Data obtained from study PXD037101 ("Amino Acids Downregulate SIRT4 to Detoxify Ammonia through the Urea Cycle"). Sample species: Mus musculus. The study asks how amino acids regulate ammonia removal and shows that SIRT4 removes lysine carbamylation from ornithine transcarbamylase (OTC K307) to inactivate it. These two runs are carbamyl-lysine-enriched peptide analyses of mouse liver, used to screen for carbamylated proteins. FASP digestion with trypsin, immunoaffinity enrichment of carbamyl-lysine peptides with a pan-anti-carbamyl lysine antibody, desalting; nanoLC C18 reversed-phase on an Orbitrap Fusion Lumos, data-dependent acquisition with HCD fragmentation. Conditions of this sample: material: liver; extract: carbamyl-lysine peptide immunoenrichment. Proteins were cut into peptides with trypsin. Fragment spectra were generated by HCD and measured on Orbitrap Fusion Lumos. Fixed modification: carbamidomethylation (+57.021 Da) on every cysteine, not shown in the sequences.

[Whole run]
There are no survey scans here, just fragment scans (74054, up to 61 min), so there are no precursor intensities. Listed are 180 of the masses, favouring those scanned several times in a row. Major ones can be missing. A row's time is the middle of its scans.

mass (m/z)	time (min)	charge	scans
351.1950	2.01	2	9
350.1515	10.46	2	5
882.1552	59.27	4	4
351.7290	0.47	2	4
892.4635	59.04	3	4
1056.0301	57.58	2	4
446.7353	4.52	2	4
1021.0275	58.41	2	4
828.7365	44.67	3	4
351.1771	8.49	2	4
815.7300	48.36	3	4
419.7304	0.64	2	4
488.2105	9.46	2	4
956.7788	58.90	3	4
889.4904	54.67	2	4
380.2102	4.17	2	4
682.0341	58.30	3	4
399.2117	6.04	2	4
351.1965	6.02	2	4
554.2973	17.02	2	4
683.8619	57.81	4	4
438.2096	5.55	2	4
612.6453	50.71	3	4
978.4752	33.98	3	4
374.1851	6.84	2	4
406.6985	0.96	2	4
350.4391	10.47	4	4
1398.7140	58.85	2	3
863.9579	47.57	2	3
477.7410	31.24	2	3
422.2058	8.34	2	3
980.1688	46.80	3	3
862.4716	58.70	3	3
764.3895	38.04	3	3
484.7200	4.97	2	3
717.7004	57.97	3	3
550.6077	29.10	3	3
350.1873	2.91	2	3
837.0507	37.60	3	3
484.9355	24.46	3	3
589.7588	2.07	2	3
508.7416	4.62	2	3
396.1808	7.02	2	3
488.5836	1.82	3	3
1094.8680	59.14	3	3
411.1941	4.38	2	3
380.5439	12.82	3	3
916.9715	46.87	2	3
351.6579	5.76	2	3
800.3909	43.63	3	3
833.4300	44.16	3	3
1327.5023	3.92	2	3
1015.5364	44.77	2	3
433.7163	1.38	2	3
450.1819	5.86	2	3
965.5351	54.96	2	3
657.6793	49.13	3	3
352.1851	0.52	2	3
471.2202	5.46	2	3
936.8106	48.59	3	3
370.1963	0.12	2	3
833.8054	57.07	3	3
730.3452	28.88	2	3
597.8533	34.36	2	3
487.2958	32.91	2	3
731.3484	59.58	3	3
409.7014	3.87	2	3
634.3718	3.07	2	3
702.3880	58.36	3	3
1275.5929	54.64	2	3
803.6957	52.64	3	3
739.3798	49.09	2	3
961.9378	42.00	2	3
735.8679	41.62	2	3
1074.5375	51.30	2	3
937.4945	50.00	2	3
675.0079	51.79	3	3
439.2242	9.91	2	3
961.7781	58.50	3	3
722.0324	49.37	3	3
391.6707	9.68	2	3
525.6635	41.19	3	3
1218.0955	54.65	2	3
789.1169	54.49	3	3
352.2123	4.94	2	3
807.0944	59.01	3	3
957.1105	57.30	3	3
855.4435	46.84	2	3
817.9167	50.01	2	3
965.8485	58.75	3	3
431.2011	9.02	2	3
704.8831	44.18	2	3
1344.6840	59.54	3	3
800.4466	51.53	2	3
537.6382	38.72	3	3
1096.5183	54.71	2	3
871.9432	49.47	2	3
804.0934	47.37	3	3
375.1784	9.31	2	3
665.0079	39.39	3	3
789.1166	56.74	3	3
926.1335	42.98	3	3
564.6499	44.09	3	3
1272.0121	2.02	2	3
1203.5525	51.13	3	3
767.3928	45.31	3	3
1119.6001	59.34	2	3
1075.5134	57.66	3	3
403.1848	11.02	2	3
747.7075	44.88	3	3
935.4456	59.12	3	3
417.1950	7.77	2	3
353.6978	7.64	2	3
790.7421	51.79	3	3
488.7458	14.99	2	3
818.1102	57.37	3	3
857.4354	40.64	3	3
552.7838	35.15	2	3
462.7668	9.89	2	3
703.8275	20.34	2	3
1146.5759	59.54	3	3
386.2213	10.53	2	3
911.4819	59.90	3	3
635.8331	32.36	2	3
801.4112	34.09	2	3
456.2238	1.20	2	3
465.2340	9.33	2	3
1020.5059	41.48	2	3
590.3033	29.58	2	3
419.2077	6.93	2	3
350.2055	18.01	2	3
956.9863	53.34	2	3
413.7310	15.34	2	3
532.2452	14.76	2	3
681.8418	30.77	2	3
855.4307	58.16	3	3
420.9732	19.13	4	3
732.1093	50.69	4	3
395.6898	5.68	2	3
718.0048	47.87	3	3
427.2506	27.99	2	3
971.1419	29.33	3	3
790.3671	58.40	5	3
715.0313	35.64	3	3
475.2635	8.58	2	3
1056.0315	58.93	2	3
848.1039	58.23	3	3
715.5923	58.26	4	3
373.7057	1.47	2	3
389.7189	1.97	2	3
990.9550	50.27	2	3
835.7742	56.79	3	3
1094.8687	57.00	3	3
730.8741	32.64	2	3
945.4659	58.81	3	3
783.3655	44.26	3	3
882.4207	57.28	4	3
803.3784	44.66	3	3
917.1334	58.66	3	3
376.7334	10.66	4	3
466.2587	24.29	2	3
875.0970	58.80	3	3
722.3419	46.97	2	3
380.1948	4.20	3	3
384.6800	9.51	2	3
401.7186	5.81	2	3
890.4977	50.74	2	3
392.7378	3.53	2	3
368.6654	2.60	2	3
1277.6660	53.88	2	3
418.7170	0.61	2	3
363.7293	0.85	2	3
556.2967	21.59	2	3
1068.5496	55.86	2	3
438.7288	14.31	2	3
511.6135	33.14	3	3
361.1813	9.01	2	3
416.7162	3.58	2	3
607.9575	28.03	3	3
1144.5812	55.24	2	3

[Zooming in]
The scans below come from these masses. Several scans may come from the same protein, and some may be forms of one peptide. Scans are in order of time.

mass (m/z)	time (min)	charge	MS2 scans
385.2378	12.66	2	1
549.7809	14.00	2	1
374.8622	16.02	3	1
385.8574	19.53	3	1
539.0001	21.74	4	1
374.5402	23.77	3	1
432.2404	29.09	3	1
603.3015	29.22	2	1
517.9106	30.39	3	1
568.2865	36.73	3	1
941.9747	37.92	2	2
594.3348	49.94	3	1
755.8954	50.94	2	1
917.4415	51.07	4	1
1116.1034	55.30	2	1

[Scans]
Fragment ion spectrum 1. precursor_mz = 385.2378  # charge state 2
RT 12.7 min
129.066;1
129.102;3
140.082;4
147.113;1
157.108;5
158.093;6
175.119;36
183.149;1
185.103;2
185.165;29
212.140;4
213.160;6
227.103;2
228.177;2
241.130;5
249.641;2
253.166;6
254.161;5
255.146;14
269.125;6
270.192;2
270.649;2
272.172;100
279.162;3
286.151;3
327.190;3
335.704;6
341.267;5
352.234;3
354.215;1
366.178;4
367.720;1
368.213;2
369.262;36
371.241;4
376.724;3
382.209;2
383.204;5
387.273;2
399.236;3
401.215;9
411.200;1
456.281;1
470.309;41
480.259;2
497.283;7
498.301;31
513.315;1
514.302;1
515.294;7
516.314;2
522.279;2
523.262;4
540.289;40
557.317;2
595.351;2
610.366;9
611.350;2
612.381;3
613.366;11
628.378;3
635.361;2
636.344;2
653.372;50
Leading candidate: KGALQPR
Match confidence: 70%
Close rivals: none in contention
Protein: Probable pleckstrin homology domain-containing family N member 1 (Plekhn1, Q8C886), if the peptide is right
Ions assigned: y1-H2O (157.108) | y1-NH3 (158.093) | y1 (175.119) | y2-H2O (254.161) | y2-NH3 (255.146) | y2 (272.172) | b4-H2O (352.234) | parent-NH3++ (376.724) | y3-NH3 (383.204) | a5 (470.309) | b5 (498.301) | y4 (513.315) | b6 (595.351)

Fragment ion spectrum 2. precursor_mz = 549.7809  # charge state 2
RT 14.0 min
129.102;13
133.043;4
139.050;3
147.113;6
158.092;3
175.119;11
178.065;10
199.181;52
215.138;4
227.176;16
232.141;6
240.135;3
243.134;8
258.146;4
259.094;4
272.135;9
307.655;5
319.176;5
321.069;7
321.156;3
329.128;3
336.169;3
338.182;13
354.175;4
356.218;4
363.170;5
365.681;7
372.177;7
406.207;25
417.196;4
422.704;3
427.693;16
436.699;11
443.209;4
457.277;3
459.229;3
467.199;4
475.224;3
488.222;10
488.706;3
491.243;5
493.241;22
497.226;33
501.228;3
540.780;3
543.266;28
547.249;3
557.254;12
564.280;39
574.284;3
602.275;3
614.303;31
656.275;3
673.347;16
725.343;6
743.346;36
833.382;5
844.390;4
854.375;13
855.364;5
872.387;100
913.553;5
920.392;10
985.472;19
Leading candidate: IIEEAHSSGR
Match confidence: 99%
Close rivals: none in contention
Protein: Ethanolamine-phosphate phospho-lyase (Etnppl, Q8BWU8)
Ions assigned: y1-NH3 (158.092) | y1 (175.119) | a2 (199.181) | int(IE-CO) (215.138) | b2 (227.176) | y2 (232.141) | int(IE) (243.134) | int(EE) (259.094) | y5++ (272.135) | y6++ (307.655) | y3 (319.176) | b6-H2O++ (338.182) | b3 (356.218) | y7-H2O++ (363.170) | y7++ (372.177) | y4 (406.207) | y8-H2O++ (427.693) | y8++ (436.699) | y9++ (493.241) | parent-H2O++ (540.780) | y5 (543.266) | y6 (614.303) | y7-H2O (725.343) | y7 (743.346) | y8-H2O (854.375) | y8-NH3 (855.364) | y8 (872.387) | y9 (985.472)

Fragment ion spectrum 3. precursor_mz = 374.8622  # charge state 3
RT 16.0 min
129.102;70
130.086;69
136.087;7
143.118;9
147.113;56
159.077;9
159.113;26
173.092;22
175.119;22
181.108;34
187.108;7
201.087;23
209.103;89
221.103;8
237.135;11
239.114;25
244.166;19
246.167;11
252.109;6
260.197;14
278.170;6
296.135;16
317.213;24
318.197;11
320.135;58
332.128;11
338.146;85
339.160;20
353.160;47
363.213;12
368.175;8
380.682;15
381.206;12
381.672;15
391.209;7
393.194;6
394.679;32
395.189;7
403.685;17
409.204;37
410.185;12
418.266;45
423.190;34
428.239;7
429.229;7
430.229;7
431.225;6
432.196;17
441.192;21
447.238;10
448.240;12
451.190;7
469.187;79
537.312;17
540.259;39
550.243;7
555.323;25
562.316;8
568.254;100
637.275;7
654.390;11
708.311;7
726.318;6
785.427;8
Leading candidate: HAEMVHTGLK
Match confidence: 99%
Close rivals: none in contention
Protein: Adenylyl cyclase-associated protein 1 (Cap1, P40124)
Ions assigned: y1-H2O (129.102) | y1-NH3 (130.086) | y1 (147.113) | int(TG) (159.077) | y3++ (159.113) | int(AE-CO) (173.092) | a2 (181.108) | int(AE) (201.087) | b2 (209.103) | int(HT-H2O) (221.103) | int(VH) (237.135) | int(HT) (239.114) | y2 (260.197) | int(HTG) (296.135) | b3-H2O (320.135) | int(AEM) (332.128) | b3 (338.146) | b6++ (353.160) | int(MVH) (368.175) | b7-H2O++ (394.679) | b7++ (403.685) | y4 (418.266) | b8-H2O++ (423.190) | b8++ (432.196) | a4 (441.192) | b4 (469.187) | y5-H2O (537.312) | a5 (540.259) | b5-H2O (550.243) | y5 (555.323) | b5 (568.254) | y6 (654.390) | y7 (785.427)

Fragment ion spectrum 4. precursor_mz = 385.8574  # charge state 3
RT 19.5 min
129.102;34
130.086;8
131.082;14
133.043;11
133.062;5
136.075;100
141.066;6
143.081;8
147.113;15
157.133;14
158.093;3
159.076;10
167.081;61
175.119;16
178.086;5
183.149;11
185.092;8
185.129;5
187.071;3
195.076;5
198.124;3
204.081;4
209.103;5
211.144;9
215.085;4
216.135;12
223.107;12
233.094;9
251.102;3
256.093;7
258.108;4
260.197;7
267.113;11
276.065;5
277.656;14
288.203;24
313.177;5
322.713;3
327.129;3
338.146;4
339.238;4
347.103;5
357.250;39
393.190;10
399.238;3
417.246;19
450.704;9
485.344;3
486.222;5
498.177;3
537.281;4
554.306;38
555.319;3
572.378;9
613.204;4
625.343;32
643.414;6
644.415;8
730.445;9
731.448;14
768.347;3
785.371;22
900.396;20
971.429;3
Leading candidate: LAADCAHELR
Match confidence: 99%
Close rivals: none in contention
Protein: Dehydrogenase/reductase SDR family member 1 (Dhrs1, Q99L04)
Ions assigned: immonium C(cam) (133.043) | a2 (157.133) | y1-NH3 (158.093) | y1 (175.119) | b2 (185.129) | int(AAD) (258.108) | y4++ (277.656) | y2 (288.203) | y5++ (313.177) | int(AHE) (338.146) | int(ADC) (347.103) | y6++ (393.190) | y3-H2O (399.238) | y3 (417.246) | y7++ (450.704) | y8++ (486.222) | int(CAHE) (498.177) | y4-NH3 (537.281) | y4 (554.306) | y5 (625.343) | y6-NH3 (768.347) | y6 (785.371) | y7 (900.396) | y8 (971.429)

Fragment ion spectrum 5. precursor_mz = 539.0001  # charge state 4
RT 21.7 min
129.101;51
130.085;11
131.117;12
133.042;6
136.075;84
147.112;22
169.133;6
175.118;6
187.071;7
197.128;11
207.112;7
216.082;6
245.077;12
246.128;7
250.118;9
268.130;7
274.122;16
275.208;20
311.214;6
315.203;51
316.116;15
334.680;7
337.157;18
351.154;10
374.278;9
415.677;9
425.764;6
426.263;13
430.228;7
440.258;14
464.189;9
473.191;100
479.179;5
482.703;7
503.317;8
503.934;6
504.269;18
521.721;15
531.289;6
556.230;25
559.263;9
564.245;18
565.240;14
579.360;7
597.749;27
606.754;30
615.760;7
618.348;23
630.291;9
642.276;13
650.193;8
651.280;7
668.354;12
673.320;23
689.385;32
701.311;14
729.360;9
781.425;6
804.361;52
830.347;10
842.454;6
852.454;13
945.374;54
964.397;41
Leading candidate: YREDHEDPSTAYADEVKK
Match confidence: 99%
Close rivals: none in contention
Protein: Ethanolamine-phosphate phospho-lyase (Etnppl, Q8BWU8)
Ions assigned: y1-H2O (129.101) | y1-NH3 (130.085) | immonium Y (136.075) | y1 (147.112) | int(AD) (187.071) | int(ED) (245.077) | y2 (275.208) | int(ADE) (316.116) | b5++ (351.154) | y3 (374.278) | b6++ (415.677) | b7-H2O++ (464.189) | b7++ (473.191) | int(YADE) (479.179) | y4 (503.317) | b8++ (521.721) | b9-H2O++ (556.230) | b4 (564.245) | b9++ (565.240) | b10-H2O++ (606.754) | b10++ (615.760) | y5 (618.348) | b11-H2O++ (642.276) | b11++ (651.280) | y6 (689.385) | b5 (701.311) | b6 (830.347) | y7 (852.454) | b7 (945.374)
Looks chimeric with: ICMNEDPAK [z=2] - b2 (274.122) | y3 (315.203) | y6 (673.320) | y7 (804.361) | y8 (964.397)

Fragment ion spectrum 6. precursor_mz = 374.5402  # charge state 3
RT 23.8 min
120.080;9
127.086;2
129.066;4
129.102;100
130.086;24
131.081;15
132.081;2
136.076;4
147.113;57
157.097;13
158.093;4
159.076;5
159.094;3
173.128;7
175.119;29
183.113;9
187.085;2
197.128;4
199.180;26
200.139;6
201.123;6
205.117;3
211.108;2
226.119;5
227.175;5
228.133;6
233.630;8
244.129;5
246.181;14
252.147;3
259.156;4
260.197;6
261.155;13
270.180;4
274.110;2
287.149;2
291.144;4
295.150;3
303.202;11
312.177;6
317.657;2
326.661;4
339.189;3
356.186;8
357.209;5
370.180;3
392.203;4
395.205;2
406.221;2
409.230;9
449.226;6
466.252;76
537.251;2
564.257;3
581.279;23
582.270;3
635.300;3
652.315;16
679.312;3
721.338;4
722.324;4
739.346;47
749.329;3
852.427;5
Leading candidate: GVLLSADGPHR
Match confidence: 99%
Close rivals: none in contention
Protein: Ethanolamine-phosphate phospho-lyase (Etnppl, Q8BWU8)
Ions assigned: a2 (129.102) | int(SA-CO) (131.081) | b2 (157.097) | y1-NH3 (158.093) | int(SA) (159.076) | int(LS-CO) (173.128) | y1 (175.119) | int(LS-H2O) (183.113) | int(LL-CO) (199.180) | int(LS) (201.123) | y3++ (205.117) | int(LL) (227.175) | y4++ (233.630) | b3 (270.180) | y5++ (291.144) | y2-NH3 (295.150) | y2 (312.177) | y6-H2O++ (317.657) | y6++ (326.661) | y7++ (370.180) | y3-NH3 (392.203) | y3 (409.230) | y4-NH3 (449.226) | y4 (466.252) | y5-NH3 (564.257) | y5 (581.279) | y6 (652.315) | y7-H2O (721.338) | y7-NH3 (722.324) | y7 (739.346) | y8 (852.427)

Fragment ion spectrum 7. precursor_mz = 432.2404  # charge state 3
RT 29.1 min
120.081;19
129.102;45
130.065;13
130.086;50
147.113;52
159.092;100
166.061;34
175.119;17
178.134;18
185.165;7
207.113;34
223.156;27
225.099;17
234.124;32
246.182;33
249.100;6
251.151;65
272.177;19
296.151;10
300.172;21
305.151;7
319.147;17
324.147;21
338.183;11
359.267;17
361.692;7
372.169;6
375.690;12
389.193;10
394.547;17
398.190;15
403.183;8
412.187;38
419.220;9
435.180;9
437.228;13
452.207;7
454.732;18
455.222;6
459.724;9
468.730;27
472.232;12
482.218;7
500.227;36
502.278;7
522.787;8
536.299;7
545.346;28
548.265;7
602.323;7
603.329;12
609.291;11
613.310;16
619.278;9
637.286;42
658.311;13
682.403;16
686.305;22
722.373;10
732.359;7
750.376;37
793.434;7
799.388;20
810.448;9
Leading candidate: LHSFQHWLVK
Match confidence: 99%
Close rivals: none in contention
Protein: ATP synthase F(0) complex subunit a (Mtatp6, P00848)
Ions assigned: immonium F (120.081) | y1-H2O (129.102) | y1-NH3 (130.086) | y1 (147.113) | immonium W (159.092) | a2 (223.156) | int(HS) (225.099) | b4-H2O++ (234.124) | y2 (246.182) | b2 (251.151) | int(WL-CO) (272.177) | int(HW-CO) (296.151) | int(WL) (300.172) | int(HW) (324.147) | b3 (338.183) | y3 (359.267) | int(HSF) (372.169) | b6++ (375.690) | y9+++ (394.547) | int(HWL) (437.228) | int(QHW) (452.207) | b7-H2O++ (459.724) | b7++ (468.730) | int(HSFQ) (500.227) | y8++ (522.787) | int(HWLV) (536.299) | y4 (545.346) | b5 (613.310) | y5 (682.403) | a6 (722.373) | b6-H2O (732.359) | b6 (750.376) | y6-NH3 (793.434)

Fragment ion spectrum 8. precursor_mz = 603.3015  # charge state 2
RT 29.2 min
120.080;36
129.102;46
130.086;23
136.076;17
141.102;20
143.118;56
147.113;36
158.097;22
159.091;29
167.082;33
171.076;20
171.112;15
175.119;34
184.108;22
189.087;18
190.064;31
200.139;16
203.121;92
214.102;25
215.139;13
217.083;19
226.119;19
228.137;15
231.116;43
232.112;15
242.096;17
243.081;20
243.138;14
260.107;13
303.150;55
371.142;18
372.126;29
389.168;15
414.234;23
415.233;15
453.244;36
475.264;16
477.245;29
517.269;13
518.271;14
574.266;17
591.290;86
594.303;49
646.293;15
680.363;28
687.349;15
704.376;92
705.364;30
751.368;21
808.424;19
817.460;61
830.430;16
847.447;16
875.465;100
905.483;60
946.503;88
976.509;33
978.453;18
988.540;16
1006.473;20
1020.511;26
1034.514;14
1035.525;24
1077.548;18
Leading candidate: QMELLNTNSR
Match confidence: 99%
Close rivals: none in contention
Protein: Ethanolamine-phosphate phospho-lyase (Etnppl, Q8BWU8)
Ions assigned: y1 (175.119) | a2 (232.112) | b2-H2O (242.096) | b2-NH3 (243.081) | b2 (260.107) | b3-H2O (371.142) | b3-NH3 (372.126) | y4 (477.245) | y5-NH3 (574.266) | y5 (591.290) | parent-H2O++ (594.303) | y6-NH3 (687.349) | y6 (704.376) | y7 (817.460) | y8 (946.503) | y9 (1077.548)

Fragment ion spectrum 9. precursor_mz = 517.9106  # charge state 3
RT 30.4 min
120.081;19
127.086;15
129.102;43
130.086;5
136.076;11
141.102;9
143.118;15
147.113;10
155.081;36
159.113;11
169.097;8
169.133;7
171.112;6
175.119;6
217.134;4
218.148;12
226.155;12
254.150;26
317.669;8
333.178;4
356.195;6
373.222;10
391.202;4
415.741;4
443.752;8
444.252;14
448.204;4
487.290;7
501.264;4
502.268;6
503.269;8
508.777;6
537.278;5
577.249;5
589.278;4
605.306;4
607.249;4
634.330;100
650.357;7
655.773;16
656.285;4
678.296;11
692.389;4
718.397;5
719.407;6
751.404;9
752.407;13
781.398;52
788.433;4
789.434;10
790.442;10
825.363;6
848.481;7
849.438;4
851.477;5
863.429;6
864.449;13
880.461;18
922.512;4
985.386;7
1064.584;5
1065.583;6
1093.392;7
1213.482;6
Leading candidate: IKPPMCFTEDDAK
Match confidence: 99%
Close rivals: none in contention
Protein: Ethanolamine-phosphate phospho-lyase (Etnppl, Q8BWU8)
Ions assigned: immonium F (120.081) | y1-H2O (129.102) | y1-NH3 (130.086) | y1 (147.113) | y2 (218.148) | y3 (333.178) | y4 (448.204) | y5 (577.249) | y10++ (607.249) | y11++ (655.773) | y6 (678.296) | y7 (825.363) | y8 (985.386) | y10 (1213.482)

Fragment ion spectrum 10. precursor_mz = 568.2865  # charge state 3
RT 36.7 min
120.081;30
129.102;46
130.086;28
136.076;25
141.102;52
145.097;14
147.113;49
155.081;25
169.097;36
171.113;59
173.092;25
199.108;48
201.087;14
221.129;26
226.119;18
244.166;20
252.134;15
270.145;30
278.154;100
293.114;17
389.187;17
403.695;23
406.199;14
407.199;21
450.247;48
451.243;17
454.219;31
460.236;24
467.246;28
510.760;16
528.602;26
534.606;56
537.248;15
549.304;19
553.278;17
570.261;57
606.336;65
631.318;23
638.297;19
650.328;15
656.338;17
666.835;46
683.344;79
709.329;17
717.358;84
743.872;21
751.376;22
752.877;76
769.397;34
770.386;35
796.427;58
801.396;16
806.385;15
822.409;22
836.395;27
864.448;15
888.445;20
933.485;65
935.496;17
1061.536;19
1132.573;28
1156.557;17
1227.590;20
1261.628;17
Leading candidate: TPATAEAQHIIYEMK
Match confidence: 99%
Close rivals: none in contention
Protein: Ethanolamine-phosphate phospho-lyase (Etnppl, Q8BWU8)
Ions assigned: y1-H2O (129.102) | y1-NH3 (130.086) | immonium Y (136.076) | int(PA-CO) (141.102) | int(AT-CO) (145.097) | y1 (147.113) | int(AT-H2O) (155.081) | int(PA) (169.097) | a2 (171.113) | int(AT) (173.092) | b2 (199.108) | int(AE) (201.087) | b3-H2O (252.134) | b3 (270.145) | y2 (278.154) | int(YE) (293.114) | y3-H2O (389.187) | int(IYE) (406.199) | y3 (407.199) | int(AQHI) (450.247) | b9++ (454.219) | y7++ (467.246) | b10++ (510.760) | y14+++ (534.606) | y4 (570.261) | y10++ (631.318) | y11++ (666.835) | y5 (683.344) | y12++ (717.358) | y13-H2O++ (743.872) | y13++ (752.877) | y6 (796.427) | y14++ (801.396) | y7 (933.485) | y8 (1061.536) | y9 (1132.573) | y10 (1261.628)

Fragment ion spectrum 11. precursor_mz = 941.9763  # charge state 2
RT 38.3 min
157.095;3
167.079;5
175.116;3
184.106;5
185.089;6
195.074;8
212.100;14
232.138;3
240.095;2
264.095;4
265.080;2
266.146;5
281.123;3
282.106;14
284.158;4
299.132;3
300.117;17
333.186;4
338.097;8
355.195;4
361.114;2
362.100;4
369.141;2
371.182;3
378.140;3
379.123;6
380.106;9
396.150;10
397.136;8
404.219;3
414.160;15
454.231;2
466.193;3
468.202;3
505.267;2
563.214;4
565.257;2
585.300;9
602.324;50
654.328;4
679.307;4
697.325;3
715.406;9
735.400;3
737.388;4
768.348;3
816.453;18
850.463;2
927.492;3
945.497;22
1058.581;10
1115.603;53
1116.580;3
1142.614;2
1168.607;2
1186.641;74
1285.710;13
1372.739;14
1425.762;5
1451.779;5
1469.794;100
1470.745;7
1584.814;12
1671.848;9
Leading candidate: NPSDPSVAGLETIPTATGR
Match confidence: 99%
Close rivals: none in contention
Protein: Delta(14)-sterol reductase TM7SF2 (Tm7sf2, Q71KT5)
Ions assigned: int(PS-CO) (157.095) | int(PS-H2O) (167.079) | y1 (175.116) | a2 (184.106) | int(PS) (185.089) | b2-NH3 (195.074) | b2 (212.100) | y2 (232.138) | int(PSV-H2O) (266.146) | b3-H2O (281.123) | b3-NH3 (282.106) | int(PSV) (284.158) | b3 (299.132) | int(PSD) (300.117) | y3 (333.186) | int(PSVA) (355.195) | b4-H2O (396.150) | b4-NH3 (397.136) | y4 (404.219) | b4 (414.160) | y5 (505.267) | y6-NH3 (585.300) | y6 (602.324) | b7-H2O (679.307) | y7 (715.406) | y15++ (735.400) | b8 (768.348) | y8 (816.453) | y9-H2O (927.492) | y9 (945.497) | y10 (1058.581) | y11 (1115.603) | y12 (1186.641) | y13 (1285.710) | y14 (1372.739) | y15-H2O (1451.779) | y15 (1469.794) | y16 (1584.814) | y17 (1671.848)

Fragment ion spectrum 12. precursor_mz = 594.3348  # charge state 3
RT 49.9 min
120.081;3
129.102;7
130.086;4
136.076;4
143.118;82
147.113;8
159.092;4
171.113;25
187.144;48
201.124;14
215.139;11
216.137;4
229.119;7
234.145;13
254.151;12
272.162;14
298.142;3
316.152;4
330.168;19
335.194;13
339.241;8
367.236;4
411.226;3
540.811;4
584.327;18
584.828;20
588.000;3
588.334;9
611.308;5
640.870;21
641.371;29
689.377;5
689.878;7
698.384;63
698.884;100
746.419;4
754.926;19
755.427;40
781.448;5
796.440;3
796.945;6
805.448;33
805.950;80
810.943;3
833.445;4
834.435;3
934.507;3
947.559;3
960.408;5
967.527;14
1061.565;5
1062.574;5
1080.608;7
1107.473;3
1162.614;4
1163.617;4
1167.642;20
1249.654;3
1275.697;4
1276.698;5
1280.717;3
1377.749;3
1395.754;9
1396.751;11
Leading candidate: none found

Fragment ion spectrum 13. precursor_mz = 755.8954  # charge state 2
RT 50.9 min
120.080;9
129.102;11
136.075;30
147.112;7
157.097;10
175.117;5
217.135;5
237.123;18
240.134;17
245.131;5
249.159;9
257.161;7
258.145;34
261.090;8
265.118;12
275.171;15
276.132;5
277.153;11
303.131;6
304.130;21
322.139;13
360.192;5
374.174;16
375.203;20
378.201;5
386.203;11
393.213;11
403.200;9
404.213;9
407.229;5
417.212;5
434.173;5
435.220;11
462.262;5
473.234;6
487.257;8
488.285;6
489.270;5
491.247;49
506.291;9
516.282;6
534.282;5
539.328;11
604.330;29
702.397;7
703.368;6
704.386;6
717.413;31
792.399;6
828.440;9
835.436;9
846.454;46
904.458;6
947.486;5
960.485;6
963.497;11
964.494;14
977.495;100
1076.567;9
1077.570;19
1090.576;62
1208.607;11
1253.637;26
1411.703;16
Leading candidate: VGTYLMELLSEQK
Match confidence: 99%
Close rivals: none in contention
Protein: Ethanolamine-phosphate phospho-lyase (Etnppl, Q8BWU8)
Ions assigned: a2 (129.102) | immonium Y (136.075) | y1 (147.112) | b2 (157.097) | int(LM-CO) (217.135) | int(TY-CO) (237.123) | b3-H2O (240.134) | int(LM) (245.131) | int(YL-CO) (249.159) | y2-H2O (257.161) | b3 (258.145) | int(ME) (261.090) | int(TY) (265.118) | y2 (275.171) | int(YL) (277.153) | int(GTY-H2O) (304.130) | int(GTY) (322.139) | int(TYL-H2O) (360.192) | int(LME) (374.174) | int(TYL) (378.201) | y3-H2O (386.203) | b4-H2O (403.200) | y3 (404.213) | int(GTYL) (435.220) | y4-H2O (473.234) | int(LMEL) (487.257) | y4 (491.247) | b5-H2O (516.282) | y5 (604.330) | y6 (717.413) | y7-H2O (828.440) | y7 (846.454) | y8 (977.495) | y9 (1090.576) | y10 (1253.637) | y12 (1411.703)

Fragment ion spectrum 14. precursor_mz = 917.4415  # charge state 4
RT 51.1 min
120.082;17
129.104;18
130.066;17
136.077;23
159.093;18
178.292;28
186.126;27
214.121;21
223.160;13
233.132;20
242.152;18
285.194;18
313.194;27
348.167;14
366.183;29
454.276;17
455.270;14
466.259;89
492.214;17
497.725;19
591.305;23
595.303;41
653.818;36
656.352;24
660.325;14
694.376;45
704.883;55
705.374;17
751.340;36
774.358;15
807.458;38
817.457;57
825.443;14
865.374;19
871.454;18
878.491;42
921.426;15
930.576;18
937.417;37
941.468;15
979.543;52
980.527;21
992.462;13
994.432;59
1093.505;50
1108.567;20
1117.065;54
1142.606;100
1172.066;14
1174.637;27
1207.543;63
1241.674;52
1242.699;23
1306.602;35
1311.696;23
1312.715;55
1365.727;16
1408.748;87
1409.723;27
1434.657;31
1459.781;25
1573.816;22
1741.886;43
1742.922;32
Leading candidate: HLDPQCWGVNVQPYSGSPANFAVYTALVEPHGR
Match confidence: 99%
Close rivals: none in contention
Protein: Serine hydroxymethyltransferase, cytosolic (Shmt1, P50431)
Ions assigned: immonium F (120.082) | immonium Y (136.077) | immonium W (159.093) | int(VN-CO) (186.126) | int(VN) (214.121) | a2 (223.160) | b3-H2O (348.167) | b3 (366.183) | y4 (466.259) | int(PYSGS) (492.214) | b8++ (497.725) | b5 (591.305) | y5 (595.303) | b11++ (653.818) | y6 (694.376) | b6 (751.340) | y7 (807.458) | y16++ (871.454) | y8 (878.491) | b7 (937.417) | y9 (979.543) | b8 (994.432) | b9 (1093.505) | y21-NH3++ (1108.567) | y21++ (1117.065) | y10 (1142.606) | y22-H2O++ (1172.066) | b10 (1207.543) | y11 (1241.674) | b11 (1306.602) | y12 (1312.715) | b12 (1434.657) | y13 (1459.781) | y14 (1573.816) | y16 (1741.886)

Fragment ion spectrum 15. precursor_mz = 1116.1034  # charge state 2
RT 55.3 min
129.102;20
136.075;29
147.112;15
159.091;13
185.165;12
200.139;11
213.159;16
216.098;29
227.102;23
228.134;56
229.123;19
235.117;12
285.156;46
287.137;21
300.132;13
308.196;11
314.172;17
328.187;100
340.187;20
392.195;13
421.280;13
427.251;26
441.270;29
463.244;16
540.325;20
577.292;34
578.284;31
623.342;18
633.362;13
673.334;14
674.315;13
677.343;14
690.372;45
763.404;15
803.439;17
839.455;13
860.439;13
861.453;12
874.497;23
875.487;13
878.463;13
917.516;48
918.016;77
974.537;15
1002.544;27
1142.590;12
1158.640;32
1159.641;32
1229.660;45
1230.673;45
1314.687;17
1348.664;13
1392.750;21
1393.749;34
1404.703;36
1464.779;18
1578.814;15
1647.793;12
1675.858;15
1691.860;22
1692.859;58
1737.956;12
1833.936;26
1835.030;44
Leading candidate: LDVLVNNAYAGVQAILNTTNK
Match confidence: 99%
Close rivals: none in contention
Protein: Dehydrogenase/reductase SDR family member 1 (Dhrs1, Q99L04)
Ions assigned: y1-H2O (129.102) | immonium Y (136.075) | y1 (147.112) | int(AGV) (228.134) | int(GVQ) (285.156) | b3 (328.187) | int(DVLV) (427.251) | b4 (441.270) | y4 (463.244) | y5 (577.292) | y6 (690.372) | b8 (839.455) | y8 (874.497) | b9 (1002.544) | y11 (1158.640) | y11 isotope (1159.641) | b12 (1229.660) | b12 isotope (1230.673) | y13 (1392.750) | y13 isotope (1393.749) | y16 (1691.860)

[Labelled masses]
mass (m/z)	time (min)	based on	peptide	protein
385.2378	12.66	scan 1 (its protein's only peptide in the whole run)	KGALQPR (uncertain)	Plekhn1, if the peptide is right (rests on one peptide)
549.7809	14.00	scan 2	IIEEAHSSGR	Etnppl
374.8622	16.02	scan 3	HAEMVHTGLK	Cap1
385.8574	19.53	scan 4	LAADCAHELR	Dhrs1
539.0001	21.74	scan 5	YREDHEDPSTAYADEVKK	Etnppl
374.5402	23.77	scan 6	GVLLSADGPHR	Etnppl
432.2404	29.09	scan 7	LHSFQHWLVK	Mtatp6
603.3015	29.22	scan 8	QMELLNTNSR	Etnppl
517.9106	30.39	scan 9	IKPPMCFTEDDAK	Etnppl
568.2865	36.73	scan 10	TPATAEAQHIIYEMK	Etnppl
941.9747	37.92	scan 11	NPSDPSVAGLETIPTATGR	Tm7sf2
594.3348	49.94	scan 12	unknown	-
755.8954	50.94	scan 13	VGTYLMELLSEQK	Etnppl
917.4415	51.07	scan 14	HLDPQCWGVNVQPYSGSPANFAVYTALVEPHGR	Shmt1
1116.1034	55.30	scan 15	LDVLVNNAYAGVQAILNTTNK	Dhrs1

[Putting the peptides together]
- Scans 2, 5, 6, 8, 9, 10 and 13: 7 peptides of Ethanolamine-phosphate phospho-lyase (Etnppl, Q8BWU8). These scans cover residues 73-82, 178-205, 339-351, 379-393, 396-406 and 411-423 of its 499 residues.
- Scans 4 and 15: 2 peptides of Dehydrogenase/reductase SDR family member 1 (Dhrs1, Q99L04). These scans cover residues 86-106 and 173-182 of its 313 residues.